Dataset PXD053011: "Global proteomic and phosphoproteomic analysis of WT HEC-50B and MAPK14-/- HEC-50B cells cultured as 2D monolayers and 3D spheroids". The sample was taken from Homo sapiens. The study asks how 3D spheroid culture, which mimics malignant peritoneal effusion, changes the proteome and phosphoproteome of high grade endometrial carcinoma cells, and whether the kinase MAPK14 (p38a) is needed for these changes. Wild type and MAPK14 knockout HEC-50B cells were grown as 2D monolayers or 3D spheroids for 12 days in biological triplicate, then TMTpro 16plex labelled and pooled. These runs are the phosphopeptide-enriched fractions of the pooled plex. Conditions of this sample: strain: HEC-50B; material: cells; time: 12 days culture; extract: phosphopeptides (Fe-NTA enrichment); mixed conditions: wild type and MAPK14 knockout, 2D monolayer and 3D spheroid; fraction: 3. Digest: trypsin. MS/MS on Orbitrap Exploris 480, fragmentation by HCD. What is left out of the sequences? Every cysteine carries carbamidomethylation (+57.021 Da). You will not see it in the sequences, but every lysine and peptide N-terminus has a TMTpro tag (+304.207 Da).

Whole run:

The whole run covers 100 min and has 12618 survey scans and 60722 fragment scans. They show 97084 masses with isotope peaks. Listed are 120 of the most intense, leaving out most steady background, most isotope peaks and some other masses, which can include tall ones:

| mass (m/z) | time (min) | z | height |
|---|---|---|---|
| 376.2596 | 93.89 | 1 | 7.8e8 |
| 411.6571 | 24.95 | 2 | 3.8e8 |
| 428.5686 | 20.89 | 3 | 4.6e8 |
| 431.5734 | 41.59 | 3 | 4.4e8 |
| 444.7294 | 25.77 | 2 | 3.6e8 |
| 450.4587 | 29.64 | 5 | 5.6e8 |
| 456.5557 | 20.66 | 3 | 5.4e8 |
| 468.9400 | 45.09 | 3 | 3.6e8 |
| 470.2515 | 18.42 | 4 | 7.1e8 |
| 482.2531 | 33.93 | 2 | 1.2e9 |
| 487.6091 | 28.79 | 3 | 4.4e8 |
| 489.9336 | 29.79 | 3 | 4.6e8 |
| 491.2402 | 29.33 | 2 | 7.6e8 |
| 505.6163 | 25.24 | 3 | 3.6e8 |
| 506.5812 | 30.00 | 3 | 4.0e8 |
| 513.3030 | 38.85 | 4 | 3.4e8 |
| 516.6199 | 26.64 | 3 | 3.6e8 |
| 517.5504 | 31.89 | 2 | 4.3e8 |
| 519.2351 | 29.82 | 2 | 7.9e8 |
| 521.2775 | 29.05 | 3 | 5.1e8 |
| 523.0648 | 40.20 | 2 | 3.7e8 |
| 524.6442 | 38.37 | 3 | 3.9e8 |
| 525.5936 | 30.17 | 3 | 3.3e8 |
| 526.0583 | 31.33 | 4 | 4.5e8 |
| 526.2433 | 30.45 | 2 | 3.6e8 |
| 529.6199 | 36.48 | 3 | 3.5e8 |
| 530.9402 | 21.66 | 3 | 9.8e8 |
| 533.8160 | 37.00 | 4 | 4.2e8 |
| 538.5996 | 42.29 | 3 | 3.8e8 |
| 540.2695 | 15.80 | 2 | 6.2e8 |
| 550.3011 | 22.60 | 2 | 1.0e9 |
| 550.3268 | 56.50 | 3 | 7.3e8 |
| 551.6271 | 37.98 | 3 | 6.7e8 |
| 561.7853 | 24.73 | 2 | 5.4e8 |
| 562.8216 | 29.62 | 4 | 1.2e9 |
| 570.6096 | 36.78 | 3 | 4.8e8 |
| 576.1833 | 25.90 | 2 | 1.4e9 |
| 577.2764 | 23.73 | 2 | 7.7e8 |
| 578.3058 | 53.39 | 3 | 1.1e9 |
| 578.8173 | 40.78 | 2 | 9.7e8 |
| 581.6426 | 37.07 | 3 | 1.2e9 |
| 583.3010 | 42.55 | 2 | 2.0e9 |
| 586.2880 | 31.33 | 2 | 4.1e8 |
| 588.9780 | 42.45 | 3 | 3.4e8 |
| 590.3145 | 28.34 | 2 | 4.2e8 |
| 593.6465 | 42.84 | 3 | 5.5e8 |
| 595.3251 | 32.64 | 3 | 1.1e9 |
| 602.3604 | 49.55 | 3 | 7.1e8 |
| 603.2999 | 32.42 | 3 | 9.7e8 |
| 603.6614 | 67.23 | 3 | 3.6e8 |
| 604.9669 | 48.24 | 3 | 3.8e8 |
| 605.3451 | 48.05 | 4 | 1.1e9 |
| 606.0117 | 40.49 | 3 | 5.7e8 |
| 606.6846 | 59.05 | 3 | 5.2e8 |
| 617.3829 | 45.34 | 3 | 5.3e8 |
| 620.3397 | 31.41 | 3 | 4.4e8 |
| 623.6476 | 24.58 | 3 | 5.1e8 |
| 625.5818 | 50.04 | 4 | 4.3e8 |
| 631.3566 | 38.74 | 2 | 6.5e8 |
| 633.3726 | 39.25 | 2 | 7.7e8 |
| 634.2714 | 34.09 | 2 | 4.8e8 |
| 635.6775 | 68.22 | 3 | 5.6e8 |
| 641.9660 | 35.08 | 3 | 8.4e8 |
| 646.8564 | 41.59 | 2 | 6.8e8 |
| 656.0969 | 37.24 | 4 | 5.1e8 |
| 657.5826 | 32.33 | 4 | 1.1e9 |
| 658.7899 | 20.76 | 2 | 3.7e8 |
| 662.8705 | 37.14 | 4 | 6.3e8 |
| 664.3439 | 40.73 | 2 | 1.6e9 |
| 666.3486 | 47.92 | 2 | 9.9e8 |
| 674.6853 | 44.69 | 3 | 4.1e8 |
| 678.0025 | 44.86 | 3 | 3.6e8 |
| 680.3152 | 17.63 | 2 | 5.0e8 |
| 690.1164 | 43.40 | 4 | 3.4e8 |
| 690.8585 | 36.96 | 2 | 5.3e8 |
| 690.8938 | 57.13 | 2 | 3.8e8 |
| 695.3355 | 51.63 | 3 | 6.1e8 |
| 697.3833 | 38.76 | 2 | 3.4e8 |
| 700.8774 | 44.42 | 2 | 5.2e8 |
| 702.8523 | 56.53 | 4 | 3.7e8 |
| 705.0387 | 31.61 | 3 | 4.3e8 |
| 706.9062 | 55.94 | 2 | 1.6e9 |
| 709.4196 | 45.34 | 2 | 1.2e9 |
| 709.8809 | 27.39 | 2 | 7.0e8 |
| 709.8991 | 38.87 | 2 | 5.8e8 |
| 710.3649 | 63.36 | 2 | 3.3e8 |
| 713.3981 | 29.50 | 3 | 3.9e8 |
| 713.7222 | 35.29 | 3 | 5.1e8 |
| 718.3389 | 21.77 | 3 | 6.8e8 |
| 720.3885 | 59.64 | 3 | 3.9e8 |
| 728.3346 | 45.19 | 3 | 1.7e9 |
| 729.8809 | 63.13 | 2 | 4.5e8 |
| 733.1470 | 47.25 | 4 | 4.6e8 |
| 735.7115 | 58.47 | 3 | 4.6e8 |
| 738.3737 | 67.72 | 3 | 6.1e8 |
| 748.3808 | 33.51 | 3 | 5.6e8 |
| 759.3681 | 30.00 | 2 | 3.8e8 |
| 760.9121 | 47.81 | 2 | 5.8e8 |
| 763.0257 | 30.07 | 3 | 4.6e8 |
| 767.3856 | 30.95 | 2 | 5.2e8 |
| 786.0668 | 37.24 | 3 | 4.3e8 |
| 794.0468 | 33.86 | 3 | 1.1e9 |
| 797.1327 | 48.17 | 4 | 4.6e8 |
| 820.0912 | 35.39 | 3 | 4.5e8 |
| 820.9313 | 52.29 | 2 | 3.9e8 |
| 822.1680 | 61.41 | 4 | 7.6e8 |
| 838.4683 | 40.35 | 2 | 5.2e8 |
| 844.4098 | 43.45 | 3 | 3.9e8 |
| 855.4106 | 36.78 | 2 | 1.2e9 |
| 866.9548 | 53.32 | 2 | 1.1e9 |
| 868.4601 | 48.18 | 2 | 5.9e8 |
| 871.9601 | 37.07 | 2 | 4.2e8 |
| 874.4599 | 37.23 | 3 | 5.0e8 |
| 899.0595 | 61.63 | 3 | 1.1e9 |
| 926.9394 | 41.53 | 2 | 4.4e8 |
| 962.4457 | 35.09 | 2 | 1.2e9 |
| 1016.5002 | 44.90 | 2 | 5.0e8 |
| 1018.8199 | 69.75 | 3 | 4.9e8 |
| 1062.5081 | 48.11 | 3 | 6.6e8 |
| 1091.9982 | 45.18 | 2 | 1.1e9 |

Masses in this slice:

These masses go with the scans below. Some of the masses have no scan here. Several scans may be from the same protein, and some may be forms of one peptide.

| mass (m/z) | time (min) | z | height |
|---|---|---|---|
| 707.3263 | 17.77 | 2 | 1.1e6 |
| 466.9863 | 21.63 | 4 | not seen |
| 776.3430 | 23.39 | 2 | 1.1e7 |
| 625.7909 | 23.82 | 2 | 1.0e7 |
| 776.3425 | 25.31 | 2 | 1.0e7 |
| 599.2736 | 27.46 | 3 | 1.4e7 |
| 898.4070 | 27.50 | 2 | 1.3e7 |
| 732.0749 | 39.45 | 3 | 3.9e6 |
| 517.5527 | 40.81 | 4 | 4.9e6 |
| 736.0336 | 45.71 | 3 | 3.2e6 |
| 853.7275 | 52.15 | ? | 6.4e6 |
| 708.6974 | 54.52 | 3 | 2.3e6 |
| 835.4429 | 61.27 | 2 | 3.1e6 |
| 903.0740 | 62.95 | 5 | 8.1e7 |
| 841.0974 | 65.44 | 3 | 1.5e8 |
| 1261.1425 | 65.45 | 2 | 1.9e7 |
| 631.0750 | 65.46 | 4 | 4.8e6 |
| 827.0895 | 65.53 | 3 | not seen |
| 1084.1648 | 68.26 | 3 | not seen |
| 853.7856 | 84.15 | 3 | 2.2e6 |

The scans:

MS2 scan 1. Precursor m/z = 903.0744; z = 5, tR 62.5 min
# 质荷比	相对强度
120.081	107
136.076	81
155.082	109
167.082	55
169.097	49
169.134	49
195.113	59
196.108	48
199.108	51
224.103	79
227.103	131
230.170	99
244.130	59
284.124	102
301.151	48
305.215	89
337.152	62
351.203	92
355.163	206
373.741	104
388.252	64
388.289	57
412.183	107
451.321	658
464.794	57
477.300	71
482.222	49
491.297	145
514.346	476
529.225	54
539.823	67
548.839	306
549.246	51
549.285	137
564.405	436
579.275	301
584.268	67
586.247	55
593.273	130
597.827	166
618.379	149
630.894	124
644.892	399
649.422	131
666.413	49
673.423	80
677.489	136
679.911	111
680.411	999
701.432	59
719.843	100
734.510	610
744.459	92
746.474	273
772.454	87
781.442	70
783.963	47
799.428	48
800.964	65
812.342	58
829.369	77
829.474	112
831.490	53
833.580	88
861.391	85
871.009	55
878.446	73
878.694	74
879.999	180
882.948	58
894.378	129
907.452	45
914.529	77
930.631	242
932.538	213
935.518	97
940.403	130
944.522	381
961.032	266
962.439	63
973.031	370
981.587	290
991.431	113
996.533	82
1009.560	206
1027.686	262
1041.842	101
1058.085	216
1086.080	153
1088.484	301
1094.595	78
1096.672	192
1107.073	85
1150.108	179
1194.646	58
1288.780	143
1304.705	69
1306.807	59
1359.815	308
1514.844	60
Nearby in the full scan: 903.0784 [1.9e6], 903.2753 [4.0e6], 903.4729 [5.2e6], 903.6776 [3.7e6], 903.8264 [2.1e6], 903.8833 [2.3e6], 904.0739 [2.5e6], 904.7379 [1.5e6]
Peak labels:
ion	m/z
y1 +K	451.321
y2 +I	564.405
y3 +L	677.489
y4 +G	734.510
y5 +V	833.580
y6 +P	930.631
y7 +P	1027.686
y7^2	514.346
y18^2	1107.073
b2 +ED	549.285
b3 +K	981.587
b3^2	491.297
b4^2 +P	539.823
b6 +PL	1288.780
b6^2	644.892
b7 +A	1359.815
b7^2	680.411
b9^2 +PS	772.454
b10^2 +G	800.964
b11^2 +G	829.474
b12^2 +T	879.999
b13^2 +E	944.522
b14^2 +G	973.031
b16^2 +PE	1086.080
b17^2 +Q	1150.108
y13-H3PO4^2	783.963
y16-H3PO4^2	961.032
y17-H3PO4^2	1009.560
y18-H3PO4^2	1058.085
b13-H2O^2	935.518
internal GP	155.082
internal AP	169.097
internal PP	195.113
internal PE-CO	199.108
internal PE	227.103
internal EGP	284.124
internal PEQ-H2O	337.152
internal PPVG	351.203
internal PEQ	355.163
internal GPEQ	412.183
internal PSGGTE	529.225
internal PPPPC	549.246
tag ion	305.215
Proposed peptides:
* EDKPPLAPSGGTEGPEQPPPPCPSQTGS(ph)PPVGLIK: low
* EDKPPLAPSGGTEGPEQPPPPCPS(ph)QTGSPPVGLIK: very low
* EDKPPLAPSGGTEGPEQPPPPCPSQT(ph)GSPPVGLIK: very low
Source protein: Ataxin-2-like protein (ATXN2L, Q8WWM7)

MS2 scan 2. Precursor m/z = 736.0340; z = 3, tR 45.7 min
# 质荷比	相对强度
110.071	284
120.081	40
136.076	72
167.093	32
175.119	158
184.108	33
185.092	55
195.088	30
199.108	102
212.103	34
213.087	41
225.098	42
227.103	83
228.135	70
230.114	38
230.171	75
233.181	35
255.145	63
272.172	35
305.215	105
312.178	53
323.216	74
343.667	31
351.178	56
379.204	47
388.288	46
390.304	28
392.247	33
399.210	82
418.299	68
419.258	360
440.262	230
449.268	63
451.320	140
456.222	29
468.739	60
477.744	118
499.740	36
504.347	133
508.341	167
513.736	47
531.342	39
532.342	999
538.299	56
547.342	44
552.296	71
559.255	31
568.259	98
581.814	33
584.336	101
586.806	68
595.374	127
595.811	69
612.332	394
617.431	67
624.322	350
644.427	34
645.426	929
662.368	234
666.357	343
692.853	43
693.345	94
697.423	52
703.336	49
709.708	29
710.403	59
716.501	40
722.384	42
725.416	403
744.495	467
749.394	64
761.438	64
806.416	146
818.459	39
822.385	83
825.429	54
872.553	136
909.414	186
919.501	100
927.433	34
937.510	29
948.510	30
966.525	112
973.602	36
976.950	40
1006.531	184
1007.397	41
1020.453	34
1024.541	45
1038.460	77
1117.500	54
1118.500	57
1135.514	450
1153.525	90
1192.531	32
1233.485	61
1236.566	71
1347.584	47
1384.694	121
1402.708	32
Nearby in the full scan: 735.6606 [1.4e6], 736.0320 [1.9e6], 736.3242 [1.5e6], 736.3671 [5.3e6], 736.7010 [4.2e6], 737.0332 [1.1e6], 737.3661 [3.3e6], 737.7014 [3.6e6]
Peak labels:
ion	m/z
y1 +R	175.119
y2 +H	312.178
y3 +S	399.210
y5 +PQ	624.322
y8 +SES(ph)	1007.397
y10 +PE	1233.485
b1 +N	419.258
b2 +I	532.342
b3 +L	645.426
b4 +V	744.495
b5 +Q	872.553
b6 +T	973.602
y6-H3PO4	693.345
y7-H3PO4	822.385
y8-H3PO4	909.414
y9-H3PO4	1038.460
y10-H3PO4	1135.514
y10-H3PO4^2	568.259
y11-H3PO4	1236.566
a2	504.347
a3	617.431
a4	716.501
internal TP	199.108
internal QT-H2O	212.103
internal SH	225.098
internal PE	227.103
internal VQ	228.135
internal QT	230.114
imm(H)	110.071
tag ion	305.215
Proposed peptides:
* NILVQTPESES(ph)PQSHR: high
Source protein: E3 ubiquitin-protein ligase TRIM9 (TRIM9, Q9C026)

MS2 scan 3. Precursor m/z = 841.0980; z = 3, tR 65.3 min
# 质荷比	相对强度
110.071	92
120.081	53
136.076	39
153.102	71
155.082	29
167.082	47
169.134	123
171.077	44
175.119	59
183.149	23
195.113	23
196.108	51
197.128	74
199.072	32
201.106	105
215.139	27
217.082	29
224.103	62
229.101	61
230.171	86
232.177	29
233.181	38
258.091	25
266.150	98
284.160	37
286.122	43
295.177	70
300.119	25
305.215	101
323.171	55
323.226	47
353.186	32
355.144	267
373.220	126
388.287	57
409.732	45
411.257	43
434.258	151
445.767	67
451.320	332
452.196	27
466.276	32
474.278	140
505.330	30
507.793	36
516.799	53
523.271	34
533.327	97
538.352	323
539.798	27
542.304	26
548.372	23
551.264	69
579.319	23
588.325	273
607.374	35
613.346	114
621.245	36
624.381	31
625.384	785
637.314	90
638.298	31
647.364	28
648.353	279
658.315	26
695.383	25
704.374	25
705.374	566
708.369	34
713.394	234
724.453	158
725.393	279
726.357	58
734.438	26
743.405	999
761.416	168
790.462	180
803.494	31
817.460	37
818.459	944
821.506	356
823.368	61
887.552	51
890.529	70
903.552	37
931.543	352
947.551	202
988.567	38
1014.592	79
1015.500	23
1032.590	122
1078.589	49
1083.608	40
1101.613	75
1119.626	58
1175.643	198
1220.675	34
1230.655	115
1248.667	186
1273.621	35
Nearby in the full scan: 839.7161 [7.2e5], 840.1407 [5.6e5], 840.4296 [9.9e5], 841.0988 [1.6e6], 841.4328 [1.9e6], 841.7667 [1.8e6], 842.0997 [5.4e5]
Peak labels:
ion	m/z
y1 +K	451.320
y2 +S	538.352
y3 +S	625.384
y4 +V	724.453
y5 +P	821.506
y5^2	411.257
y7^2 +GS(ph)	523.271
y9 +PM	1273.621
y9^2	637.314
b1 +E	434.258
b2 +V	533.327
b3 +D	648.353
b4 +G	705.374
b5 +L	818.459
b6 +L	931.543
b7 +T	1032.590
b8 +S	1119.626
b9 +E	1248.667
y3-H2O	607.374
y5-H2O	803.494
y6-H3PO4	890.529
y6-H3PO4^2	445.767
y7-H3PO4	947.551
y7-H3PO4^2	474.278
y8-H3PO4	1078.589
y8-H3PO4^2	539.798
y9-H3PO4	1175.643
y9-H3PO4^2	588.325
b8-H2O	1101.613
b9-H2O	1230.655
a2	505.330
a5	790.462
a6	903.552
a9	1220.675
internal PV-CO	169.134
internal PV	197.128
internal SE-H2O	199.072
internal PM-CO	201.106
internal LT	215.139
internal SE	217.082
internal PM	229.101
internal PVS-H2O	266.150
internal PVS	284.160
internal PMG	286.122
tag ion	305.215
Proposed peptides:
* EVDGLLTSEPMGS(ph)PVSSK: high
Source protein: Ataxin-2-like protein (ATXN2L, Q8WWM7)

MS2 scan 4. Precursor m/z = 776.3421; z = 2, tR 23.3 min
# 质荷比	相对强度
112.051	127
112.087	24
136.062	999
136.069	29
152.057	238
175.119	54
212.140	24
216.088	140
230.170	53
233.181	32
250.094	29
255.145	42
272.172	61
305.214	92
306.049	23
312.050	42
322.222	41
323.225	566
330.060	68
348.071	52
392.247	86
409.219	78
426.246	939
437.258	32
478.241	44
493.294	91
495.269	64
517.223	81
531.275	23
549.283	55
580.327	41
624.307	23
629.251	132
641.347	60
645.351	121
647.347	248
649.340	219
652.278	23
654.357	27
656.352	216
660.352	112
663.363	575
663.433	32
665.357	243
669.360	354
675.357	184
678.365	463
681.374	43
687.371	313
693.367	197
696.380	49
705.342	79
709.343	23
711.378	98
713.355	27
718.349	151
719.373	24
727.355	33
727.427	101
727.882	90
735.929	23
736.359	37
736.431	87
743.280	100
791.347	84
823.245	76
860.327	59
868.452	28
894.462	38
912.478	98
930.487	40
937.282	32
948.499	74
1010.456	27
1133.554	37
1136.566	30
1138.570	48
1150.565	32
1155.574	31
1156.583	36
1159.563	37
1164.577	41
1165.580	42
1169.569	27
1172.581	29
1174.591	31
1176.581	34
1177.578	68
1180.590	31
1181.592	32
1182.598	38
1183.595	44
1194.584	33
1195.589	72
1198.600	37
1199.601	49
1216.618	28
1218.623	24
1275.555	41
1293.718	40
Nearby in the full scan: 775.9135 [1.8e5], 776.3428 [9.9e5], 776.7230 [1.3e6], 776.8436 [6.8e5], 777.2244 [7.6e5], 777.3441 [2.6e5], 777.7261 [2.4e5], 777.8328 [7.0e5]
Peak labels:
ion	m/z
y1 +R	175.119
y2 +P	272.172
y4 +PG	426.246
y7 +PTS(ph)	791.347
b1 +S	392.247
b2 +T	493.294
b3 +S	580.327
y2-NH3	255.145
y4-NH3	409.219
y5-H3PO4	495.269
y7-H3PO4	693.367
b4-H3PO4	663.363
parent-H3PO4^2	727.355
imm(R-NH3)	112.087
tag ion	305.214
Proposed peptides:
* STST(ph)PTS(ph)PGPR: high
Source protein: Ataxin-2-like protein (ATXN2L, Q8WWM7)

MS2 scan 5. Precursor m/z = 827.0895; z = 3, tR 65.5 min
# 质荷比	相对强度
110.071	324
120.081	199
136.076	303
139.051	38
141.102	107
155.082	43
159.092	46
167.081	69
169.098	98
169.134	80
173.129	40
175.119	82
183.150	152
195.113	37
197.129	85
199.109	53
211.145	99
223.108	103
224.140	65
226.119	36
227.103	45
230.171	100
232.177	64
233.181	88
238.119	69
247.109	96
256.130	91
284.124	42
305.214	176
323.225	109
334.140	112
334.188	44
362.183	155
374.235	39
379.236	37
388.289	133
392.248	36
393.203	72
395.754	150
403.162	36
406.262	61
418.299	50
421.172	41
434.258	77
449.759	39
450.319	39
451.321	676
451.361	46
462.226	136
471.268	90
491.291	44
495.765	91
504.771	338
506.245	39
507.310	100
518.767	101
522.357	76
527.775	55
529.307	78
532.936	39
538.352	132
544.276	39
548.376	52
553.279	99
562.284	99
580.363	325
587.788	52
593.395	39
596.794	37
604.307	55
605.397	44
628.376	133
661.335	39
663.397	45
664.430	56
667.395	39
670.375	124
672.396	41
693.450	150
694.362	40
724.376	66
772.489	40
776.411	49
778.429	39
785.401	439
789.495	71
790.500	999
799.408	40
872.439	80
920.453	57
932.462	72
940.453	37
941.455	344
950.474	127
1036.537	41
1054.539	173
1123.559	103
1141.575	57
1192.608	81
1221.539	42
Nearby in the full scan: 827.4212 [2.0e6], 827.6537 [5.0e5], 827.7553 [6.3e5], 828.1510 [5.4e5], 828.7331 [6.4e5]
Peak labels:
ion	m/z
y1 +K	451.321
y2 +E	580.363
y3 +L	693.450
y4 +P	790.500
y4^2	395.754
b1 +T	406.262
b2 +T	507.310
b3 +Y	670.375
b4 +D	785.401
b5 +S	872.439
y4-H2O	772.489
b6-H3PO4	941.455
b7-H3PO4	1054.539
b8-H3PO4	1141.575
b8-H2O	1221.539
imm(Y)	136.076
tag ion	305.214
Proposed peptides:
* TTYDSS(ph)LSSYTVPLEK: fairly high
Source protein: Ataxin-2-like protein (ATXN2L, Q8WWM7)

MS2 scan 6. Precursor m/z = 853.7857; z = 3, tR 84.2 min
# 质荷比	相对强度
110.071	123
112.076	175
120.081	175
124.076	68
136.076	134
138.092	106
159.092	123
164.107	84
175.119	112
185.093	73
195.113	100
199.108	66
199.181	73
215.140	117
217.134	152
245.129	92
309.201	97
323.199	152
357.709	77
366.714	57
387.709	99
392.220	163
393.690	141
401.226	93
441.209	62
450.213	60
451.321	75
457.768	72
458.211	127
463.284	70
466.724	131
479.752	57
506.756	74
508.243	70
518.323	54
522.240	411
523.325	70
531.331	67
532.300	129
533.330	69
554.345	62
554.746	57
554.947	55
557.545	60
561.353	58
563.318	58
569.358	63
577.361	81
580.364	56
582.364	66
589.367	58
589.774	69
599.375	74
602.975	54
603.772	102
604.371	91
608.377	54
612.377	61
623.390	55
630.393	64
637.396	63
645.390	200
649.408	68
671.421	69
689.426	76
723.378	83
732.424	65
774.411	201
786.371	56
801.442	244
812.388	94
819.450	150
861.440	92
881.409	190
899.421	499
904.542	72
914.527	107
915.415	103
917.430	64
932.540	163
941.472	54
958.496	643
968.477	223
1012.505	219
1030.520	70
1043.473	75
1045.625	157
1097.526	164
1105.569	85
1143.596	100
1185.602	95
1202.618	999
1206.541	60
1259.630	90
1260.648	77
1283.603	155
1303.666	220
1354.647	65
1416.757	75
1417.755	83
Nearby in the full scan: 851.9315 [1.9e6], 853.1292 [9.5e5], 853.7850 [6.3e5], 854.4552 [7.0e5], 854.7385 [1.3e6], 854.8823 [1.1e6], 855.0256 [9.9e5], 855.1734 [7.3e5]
Peak labels:
ion	m/z
y1 +R	175.119
y5	563.318
y7 +PN	774.411
y7^2	387.709
y8 +S	861.440
y9 +P	958.496
y9^2	479.752
y10 +F	1105.569
y11 +P	1202.618
y12 +T	1303.666
y13 +I	1416.757
b2 +SA	463.284
b6	917.430
b7 +L	1030.520
b8 +L	1143.596
y9-NH3	941.472
y11-NH3	1185.602
b4-H3PO4	645.390
b5-H3PO4	732.424
b5-H2O	812.388
b6-H3PO4	819.450
b6-H2O	899.421
b7-H3PO4	932.540
b7-H2O	1012.505
b8-H3PO4	1045.625
internal PS	185.093
internal TP	199.108
internal IT	215.140
internal PF-CO	217.134
internal PF	245.129
imm(F)	120.081
y13 iso1	1417.755
Proposed peptides:
* SAS(ph)LSSLLITPFPSPNSSLTR: fairly high
Source protein: Folliculin-interacting protein 1 (FNIP1, Q8TF40)

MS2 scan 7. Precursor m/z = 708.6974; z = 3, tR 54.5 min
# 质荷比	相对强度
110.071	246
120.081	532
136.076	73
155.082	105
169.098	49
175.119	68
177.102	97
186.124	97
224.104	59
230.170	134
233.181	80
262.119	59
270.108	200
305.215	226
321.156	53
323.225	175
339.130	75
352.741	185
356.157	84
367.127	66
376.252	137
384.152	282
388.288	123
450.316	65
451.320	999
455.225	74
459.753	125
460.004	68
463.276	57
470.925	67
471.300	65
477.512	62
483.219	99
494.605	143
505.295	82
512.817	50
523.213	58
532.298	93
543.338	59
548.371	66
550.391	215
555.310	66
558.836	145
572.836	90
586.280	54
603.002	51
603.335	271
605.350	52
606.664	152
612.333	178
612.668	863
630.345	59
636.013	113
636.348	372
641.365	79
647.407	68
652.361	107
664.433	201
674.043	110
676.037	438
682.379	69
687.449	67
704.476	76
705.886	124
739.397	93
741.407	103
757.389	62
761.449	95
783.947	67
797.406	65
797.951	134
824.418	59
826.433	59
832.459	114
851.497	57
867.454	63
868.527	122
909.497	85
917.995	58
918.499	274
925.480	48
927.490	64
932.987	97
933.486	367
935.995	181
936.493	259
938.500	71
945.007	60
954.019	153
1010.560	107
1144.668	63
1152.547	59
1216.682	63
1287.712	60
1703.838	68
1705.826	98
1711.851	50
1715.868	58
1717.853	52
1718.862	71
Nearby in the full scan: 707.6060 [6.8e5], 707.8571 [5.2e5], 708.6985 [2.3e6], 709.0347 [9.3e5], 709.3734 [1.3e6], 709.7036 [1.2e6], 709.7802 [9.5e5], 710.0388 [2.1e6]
Peak labels:
ion	m/z
y1 +K	451.320
y3 +PR	704.476
y3^2	352.741
b1 +A	376.252
b2 +E	505.295
b3 +F	652.361
b4 +S	739.397
b6 +AG	867.454
b7 +A	938.500
y3-NH3	687.449
y8-H3PO4	1216.682
y9-H3PO4	1287.712
parent-H3PO4^3	676.037
imm(F)	120.081
tag ion	305.215
Proposed peptides:
* AEFSAGAWS(ph)EPRK: high
Source protein: ADP-ribosylation factor-like protein 6-interacting protein 6 (ARL6IP6, Q8N6S5)

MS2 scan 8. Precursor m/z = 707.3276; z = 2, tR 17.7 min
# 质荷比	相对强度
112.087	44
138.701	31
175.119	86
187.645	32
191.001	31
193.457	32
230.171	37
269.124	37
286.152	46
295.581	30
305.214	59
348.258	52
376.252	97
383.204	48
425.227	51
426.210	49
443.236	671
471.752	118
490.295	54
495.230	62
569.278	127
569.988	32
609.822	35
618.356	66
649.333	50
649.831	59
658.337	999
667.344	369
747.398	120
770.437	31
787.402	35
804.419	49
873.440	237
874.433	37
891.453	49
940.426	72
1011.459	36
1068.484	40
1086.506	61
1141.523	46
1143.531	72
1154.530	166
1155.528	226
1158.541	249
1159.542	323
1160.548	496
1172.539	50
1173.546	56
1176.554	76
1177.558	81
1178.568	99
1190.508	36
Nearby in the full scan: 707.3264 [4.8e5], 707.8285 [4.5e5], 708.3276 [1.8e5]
Peak labels:
ion	m/z
y1 +R	175.119
y5	443.236
b1 +A	376.252
b3 +GG	490.295
b4 +Q	618.356
b5 +E	747.398
b6 +G	804.419
y5-NH3	426.210
y7-H3PO4	569.278
y11-H3PO4	940.426
b7-H3PO4	873.440
a1	348.258
parent-H3PO4^2	658.337
internal PGGG	269.124
imm(R-NH3)	112.087
tag ion	305.214
Proposed peptides:
* AGGQEGS(ph)PGGGR: high
Source protein: RNA polymerase-associated protein RTF1 homolog (RTF1, Q92541)

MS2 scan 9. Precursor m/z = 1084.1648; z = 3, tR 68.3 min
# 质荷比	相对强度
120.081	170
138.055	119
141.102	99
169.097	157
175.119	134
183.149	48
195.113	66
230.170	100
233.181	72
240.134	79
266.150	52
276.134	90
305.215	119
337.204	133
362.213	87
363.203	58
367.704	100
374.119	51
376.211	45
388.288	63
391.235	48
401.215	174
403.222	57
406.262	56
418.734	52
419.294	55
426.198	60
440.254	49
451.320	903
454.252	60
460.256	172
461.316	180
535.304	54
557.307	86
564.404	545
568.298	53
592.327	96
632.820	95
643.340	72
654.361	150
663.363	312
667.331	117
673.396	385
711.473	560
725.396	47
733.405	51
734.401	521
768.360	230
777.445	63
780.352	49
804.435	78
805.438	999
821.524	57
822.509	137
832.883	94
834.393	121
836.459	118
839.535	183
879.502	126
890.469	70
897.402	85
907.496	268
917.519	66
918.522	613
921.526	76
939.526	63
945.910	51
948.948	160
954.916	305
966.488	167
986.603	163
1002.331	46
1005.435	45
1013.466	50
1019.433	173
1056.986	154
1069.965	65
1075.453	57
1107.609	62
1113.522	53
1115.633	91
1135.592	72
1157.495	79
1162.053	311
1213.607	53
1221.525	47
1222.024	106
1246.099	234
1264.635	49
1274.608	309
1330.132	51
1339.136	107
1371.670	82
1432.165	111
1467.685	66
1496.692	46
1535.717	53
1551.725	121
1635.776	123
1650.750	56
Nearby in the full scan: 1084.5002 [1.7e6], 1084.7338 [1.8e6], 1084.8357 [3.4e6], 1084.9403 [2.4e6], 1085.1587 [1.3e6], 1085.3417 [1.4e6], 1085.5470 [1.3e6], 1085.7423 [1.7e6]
Peak labels:
ion	m/z
y1 +K	451.320
y2 +I	564.404
y3 +F	711.473
y4 +Q	839.535
y5 +F	986.603
y6 +E	1115.633
b1 +R	461.316
b3 +PD	673.396
b3^2	337.204
b4 +Y	836.459
b4^2	418.734
b5 +A	907.496
b5^2	454.252
b7 +PM	1135.592
b7^2	568.298
b8 +E	1264.635
b8^2	632.820
y4-H2O	821.524
y4-NH3	822.509
b5-NH3	890.469
b9-H3PO4^2	667.331
b11-H3PO4	1535.717
b11-H3PO4^2	768.360
b12-H3PO4^2	832.883
b13-H3PO4^2	897.402
b14-H3PO4^2	954.916
b15-H3PO4^2	1019.433
b17-H3PO4^2	1157.495
b18-H3PO4^2	1221.525
a5	879.502
internal DEE	374.119
imm(F)	120.081
tag ion	305.215
b18-H3PO4^2 iso1	1222.024
Proposed peptides:
* RPDYAPMES(ph)SDEEDEEFQFIK: fairly high
* RPDYAPMESS(ph)DEEDEEFQFIK: very low
Source protein: Microfibrillar-associated protein 1 (MFAP1, P55081)

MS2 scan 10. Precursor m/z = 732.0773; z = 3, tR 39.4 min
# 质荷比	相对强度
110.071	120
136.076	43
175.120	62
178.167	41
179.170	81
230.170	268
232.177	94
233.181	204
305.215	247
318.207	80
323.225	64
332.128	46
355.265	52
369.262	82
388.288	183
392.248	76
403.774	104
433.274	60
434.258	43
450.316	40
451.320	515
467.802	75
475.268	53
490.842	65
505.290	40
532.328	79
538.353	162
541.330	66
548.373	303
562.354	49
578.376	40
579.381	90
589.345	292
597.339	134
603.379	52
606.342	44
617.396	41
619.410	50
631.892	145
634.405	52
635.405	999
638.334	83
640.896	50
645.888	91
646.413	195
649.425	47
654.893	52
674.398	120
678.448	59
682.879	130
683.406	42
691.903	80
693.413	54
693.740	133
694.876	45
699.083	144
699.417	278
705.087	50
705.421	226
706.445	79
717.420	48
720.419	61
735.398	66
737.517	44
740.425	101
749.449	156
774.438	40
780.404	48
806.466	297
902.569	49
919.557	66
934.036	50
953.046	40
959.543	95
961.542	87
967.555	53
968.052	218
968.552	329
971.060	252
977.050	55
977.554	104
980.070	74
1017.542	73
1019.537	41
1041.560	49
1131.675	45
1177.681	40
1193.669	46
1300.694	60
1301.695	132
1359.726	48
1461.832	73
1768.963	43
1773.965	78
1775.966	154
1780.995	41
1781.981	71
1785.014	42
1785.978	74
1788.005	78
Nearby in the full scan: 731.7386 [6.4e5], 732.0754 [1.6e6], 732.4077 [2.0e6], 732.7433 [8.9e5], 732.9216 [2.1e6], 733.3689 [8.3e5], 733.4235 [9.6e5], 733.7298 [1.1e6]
Peak labels:
ion	m/z
y1 +K	451.320
y2 +S	538.353
y3 +P	635.405
y3^2	318.207
y4 +N	749.449
y5 +G	806.466
y6 +L	919.557
b1 +K	737.517
b1^2	369.262
b5^2	638.334
b6^2 +L	694.876
b8^2 +GN	780.404
y3-H2O	617.396
y10-H3PO4	1359.726
b2-H3PO4^2	403.774
b3-H3PO4^2	467.802
b4-H3PO4^2	532.328
b5-H3PO4	1177.681
b5-H3PO4^2	589.345
b6-H3PO4^2	645.888
b7-H3PO4^2	674.398
b8-H3PO4	1461.832
parent-H3PO4^3	699.417
tag ion	305.215
Proposed peptides:
* KS(ph)QENLGNPSK: high
Source protein: Protein FAM234A (FAM234A, Q9H0X4)

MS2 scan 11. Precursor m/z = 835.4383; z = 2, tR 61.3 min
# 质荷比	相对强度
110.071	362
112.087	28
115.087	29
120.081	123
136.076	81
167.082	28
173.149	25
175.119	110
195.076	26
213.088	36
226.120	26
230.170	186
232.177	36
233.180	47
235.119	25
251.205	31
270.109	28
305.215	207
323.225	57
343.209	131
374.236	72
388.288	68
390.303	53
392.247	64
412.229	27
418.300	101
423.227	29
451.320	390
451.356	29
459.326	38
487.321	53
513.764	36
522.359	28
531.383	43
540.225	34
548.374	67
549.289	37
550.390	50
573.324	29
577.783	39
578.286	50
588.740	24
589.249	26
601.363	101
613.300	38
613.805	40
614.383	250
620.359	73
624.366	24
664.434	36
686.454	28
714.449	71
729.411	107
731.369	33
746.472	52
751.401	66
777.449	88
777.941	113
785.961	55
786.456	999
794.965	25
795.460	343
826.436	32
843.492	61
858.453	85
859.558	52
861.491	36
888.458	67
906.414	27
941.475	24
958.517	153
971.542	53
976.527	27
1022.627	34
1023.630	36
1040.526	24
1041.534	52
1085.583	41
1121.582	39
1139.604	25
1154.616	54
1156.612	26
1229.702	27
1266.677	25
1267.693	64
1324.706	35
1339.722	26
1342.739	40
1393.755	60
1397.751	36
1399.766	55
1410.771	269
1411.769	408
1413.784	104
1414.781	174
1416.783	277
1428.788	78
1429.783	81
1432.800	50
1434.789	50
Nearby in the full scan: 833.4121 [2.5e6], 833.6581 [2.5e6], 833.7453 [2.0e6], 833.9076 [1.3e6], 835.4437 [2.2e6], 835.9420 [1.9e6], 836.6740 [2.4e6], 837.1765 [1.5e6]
Peak labels:
ion	m/z
y1 +K	451.320
y2 +Y	614.383
y3 +D	729.411
y4 +E	858.453
y5 +L	971.542
y6 +N	1085.583
b5	941.475
b2-H3PO4	487.321
b3-H3PO4	601.363
b4-H3PO4	714.449
b5-H3PO4	843.492
b6-H3PO4	958.517
b7-H3PO4	1121.582
parent-H3PO4^2	786.456
parent-H2O^2	826.436
imm(Y)	136.076
tag ion	305.215
Proposed peptides:
* S(ph)LNLEDYK: high
Source protein: RNA polymerase-associated protein RTF1 homolog (RTF1, Q92541)

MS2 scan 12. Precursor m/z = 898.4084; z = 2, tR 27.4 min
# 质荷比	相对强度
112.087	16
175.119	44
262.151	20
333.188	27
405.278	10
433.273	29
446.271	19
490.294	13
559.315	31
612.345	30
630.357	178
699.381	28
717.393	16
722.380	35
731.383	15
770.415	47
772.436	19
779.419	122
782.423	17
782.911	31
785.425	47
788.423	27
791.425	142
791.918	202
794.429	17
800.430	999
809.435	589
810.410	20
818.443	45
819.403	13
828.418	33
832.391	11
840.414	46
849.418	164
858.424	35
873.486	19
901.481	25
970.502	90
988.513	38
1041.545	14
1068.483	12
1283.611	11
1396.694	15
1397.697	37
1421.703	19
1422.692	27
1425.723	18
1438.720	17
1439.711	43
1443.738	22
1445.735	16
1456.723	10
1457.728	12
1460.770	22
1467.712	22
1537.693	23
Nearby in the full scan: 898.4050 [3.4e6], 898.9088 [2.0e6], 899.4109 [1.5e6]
Peak labels:
ion	m/z
y1 +R	175.119
y2 +S	262.151
y3 +A	333.188
y4 +L	446.271
y6 +PS	630.357
b1 +Q	433.273
b2 +G	490.294
y6-H2O	612.345
y7-H3PO4	699.381
y8-H3PO4	828.418
y10-H3PO4	1041.545
b3-H3PO4	559.315
b5-H3PO4	772.436
b6-H3PO4	901.481
b7-H3PO4	1068.483
a1	405.278
parent-H3PO4^2	849.418
imm(R-NH3)	112.087
Proposed peptides:
* QGS(ph)GRES(ph)PSLASR: fairly high
* QGS(ph)GRESPS(ph)LASR: very low
Source protein: Ataxin-2-like protein (ATXN2L, Q8WWM7)

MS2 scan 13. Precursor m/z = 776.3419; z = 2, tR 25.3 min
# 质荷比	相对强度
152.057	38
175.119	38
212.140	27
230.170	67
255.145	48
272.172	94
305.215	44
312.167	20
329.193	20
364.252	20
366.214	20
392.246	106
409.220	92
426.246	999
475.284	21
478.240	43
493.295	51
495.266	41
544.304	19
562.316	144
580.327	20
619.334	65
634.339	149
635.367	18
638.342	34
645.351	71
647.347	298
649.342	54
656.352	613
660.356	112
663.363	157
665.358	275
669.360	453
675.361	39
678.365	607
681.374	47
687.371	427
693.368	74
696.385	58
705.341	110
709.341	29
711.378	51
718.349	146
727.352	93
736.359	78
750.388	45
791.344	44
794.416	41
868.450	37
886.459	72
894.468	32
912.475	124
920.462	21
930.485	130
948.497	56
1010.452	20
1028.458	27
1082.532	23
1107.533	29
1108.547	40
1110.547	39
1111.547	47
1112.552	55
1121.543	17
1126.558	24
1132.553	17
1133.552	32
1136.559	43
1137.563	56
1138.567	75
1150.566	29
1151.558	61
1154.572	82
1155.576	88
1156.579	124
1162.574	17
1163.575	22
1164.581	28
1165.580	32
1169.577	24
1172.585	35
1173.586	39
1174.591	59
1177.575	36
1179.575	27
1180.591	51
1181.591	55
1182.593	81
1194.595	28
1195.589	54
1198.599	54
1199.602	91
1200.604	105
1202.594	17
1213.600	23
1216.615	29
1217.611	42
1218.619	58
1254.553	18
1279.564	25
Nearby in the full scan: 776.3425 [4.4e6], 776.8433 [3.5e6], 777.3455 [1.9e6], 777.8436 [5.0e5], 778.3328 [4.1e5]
The same precursor as scan 4, but 2 min later. A modification may sit on another residue here, which would move the fragments between the two sites. The peaks in common include that scan's b1, b2, y1, y2, y4 and y7.
Peak labels:
ion	m/z
y1 +R	175.119
y2 +P	272.172
y3 +G	329.193
y4 +P	426.246
y7 +PTS(ph)	791.344
b1 +S	392.246
b2 +T	493.295
y2-NH3	255.145
y3-NH3	312.167
y4-NH3	409.220
y5-H3PO4	495.266
y7-H3PO4	693.368
y8-H3PO4	794.416
b2-H2O	475.284
b3-H3PO4	562.316
b4-H3PO4	663.363
b7-H3PO4	1028.458
a1	364.252
parent-H3PO4^2	727.352
tag ion	305.215
Proposed peptides:
* STS(ph)TPTS(ph)PGPR: low
* STST(ph)PTS(ph)PGPR: low
Source protein: Ataxin-2-like protein (ATXN2L, Q8WWM7)

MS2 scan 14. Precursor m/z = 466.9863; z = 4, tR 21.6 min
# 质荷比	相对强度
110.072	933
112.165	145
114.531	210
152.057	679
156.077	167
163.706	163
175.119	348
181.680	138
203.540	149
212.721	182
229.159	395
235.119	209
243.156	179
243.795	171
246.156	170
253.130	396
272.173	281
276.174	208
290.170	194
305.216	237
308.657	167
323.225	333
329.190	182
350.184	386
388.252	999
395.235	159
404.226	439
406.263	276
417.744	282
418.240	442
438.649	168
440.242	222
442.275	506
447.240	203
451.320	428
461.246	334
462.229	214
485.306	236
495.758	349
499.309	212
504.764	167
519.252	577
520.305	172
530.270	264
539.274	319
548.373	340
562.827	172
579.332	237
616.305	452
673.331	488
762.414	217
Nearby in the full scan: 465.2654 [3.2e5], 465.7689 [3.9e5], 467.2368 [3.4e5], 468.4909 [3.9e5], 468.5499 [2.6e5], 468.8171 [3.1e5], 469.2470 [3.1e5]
Peak labels:
ion	m/z
y1 +R	175.119
y2 +A	246.156
y4 +SE	462.229
y5 +G	519.252
y6 +P	616.305
y6^2	308.657
y7 +G	673.331
b1 +H	442.275
b2 +H	579.332
b2^2	290.170
b4^2 +LD	404.226
b5^2 +N	461.246
b6^2 +S	504.764
b6-H2O^2	495.758
b7-H2O^2	539.274
imm(H)	110.072
tag ion	305.216
Proposed peptides:
* HHLDNSSPGPGSEAR: high
Source protein: Ataxin-2-like protein (ATXN2L, Q8WWM7)

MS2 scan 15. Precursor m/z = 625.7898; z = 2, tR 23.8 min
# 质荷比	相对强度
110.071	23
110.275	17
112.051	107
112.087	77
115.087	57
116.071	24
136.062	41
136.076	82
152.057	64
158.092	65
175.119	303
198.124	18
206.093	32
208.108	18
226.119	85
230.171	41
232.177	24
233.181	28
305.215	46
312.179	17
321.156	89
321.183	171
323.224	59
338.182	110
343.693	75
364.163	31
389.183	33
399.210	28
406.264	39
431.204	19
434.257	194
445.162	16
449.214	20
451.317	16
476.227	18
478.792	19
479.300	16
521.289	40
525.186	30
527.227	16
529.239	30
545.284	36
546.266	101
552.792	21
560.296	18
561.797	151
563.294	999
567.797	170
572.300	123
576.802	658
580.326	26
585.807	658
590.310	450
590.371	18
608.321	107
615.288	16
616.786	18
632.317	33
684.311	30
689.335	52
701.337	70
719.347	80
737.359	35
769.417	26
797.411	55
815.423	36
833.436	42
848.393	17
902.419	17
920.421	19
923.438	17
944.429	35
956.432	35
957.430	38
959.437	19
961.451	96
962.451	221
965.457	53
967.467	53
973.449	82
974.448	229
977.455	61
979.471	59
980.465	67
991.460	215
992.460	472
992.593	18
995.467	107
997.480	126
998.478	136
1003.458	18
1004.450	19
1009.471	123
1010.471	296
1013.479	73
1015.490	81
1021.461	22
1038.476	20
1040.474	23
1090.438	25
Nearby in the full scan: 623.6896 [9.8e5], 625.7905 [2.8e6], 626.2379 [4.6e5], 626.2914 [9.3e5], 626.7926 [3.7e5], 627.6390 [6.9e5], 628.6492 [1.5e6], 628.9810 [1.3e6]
Peak labels:
ion	m/z
y1 +R	175.119
y2 +Y	338.182
y4 +PQ	563.294
b1 +E	434.257
b2 +S	521.289
y1-NH3	158.092
y2-NH3	321.156
y3-NH3	449.214
y4-H2O	545.284
y4-NH3	546.266
y5-H3PO4	632.317
y6-H3PO4	719.347
b3-H3PO4	590.310
b5-H3PO4	815.423
a1	406.264
parent-H3PO4^2	576.802
parent-H2O^2	616.786
internal PQY	389.183
imm(R-NH3)	112.087
imm(Y)	136.076
tag ion	305.215
Proposed peptides:
* ESS(ph)PQYR: high
Source protein: Ataxin-2-like protein (ATXN2L, Q8WWM7)

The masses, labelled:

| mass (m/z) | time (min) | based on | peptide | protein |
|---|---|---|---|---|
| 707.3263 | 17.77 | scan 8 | AGGQEGS(ph)PGGGR | RTF1 |
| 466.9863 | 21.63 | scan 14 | HHLDNSSPGPGSEAR | ATXN2L |
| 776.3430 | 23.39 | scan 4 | STST(ph)PTS(ph)PGPR | ATXN2L |
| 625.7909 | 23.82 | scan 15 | ESS(ph)PQYR | ATXN2L |
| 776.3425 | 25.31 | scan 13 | STS(ph)TPTS(ph)PGPR (site uncertain) | ATXN2L |
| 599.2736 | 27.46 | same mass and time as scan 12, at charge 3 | QGS(ph)GRES(ph)PSLASR (site uncertain) | ATXN2L |
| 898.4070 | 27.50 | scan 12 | QGS(ph)GRES(ph)PSLASR (site uncertain) | ATXN2L |
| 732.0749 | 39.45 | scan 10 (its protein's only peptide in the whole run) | KS(ph)QENLGNPSK | FAM234A (rests on one peptide) |
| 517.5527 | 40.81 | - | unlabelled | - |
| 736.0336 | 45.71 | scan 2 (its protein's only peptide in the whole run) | NILVQTPESES(ph)PQSHR | TRIM9 (rests on one peptide) |
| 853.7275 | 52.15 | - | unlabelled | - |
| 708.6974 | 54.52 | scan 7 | AEFSAGAWS(ph)EPRK | ARL6IP6 |
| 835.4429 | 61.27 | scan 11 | S(ph)LNLEDYK | RTF1 |
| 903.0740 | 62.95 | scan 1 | EDKPPLAPSGGTEGPEQPPPPCPSQTGS(ph)PPVGLIK (site uncertain) | ATXN2L |
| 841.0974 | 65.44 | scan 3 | EVDGLLTSEPMGS(ph)PVSSK | ATXN2L |
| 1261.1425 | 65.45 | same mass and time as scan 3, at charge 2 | EVDGLLTSEPMGS(ph)PVSSK | ATXN2L |
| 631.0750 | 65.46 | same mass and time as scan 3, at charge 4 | EVDGLLTSEPMGS(ph)PVSSK | ATXN2L |
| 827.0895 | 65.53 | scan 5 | TTYDSS(ph)LSSYTVPLEK | ATXN2L |
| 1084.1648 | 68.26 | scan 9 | RPDYAPMES(ph)SDEEDEEFQFIK (site uncertain) | MFAP1 |
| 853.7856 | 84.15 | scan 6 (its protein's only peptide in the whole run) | SAS(ph)LSSLLITPFPSPNSSLTR | FNIP1 (rests on one peptide) |

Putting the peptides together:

- Scans 1, 3, 4, 5, 12, 13, 14 and 15: 7 peptides of Ataxin-2-like protein (ATXN2L, Q8WWM7). These scans cover residues 268-283, 304-310, 333-345, 385-399, 582-599, 607-641 and 678-688 of its 1075 residues.
- Scans 8 and 11: 2 peptides of RNA polymerase-associated protein RTF1 homolog (RTF1, Q92541). These scans cover residues 22-33 and 697-704 of its 710 residues.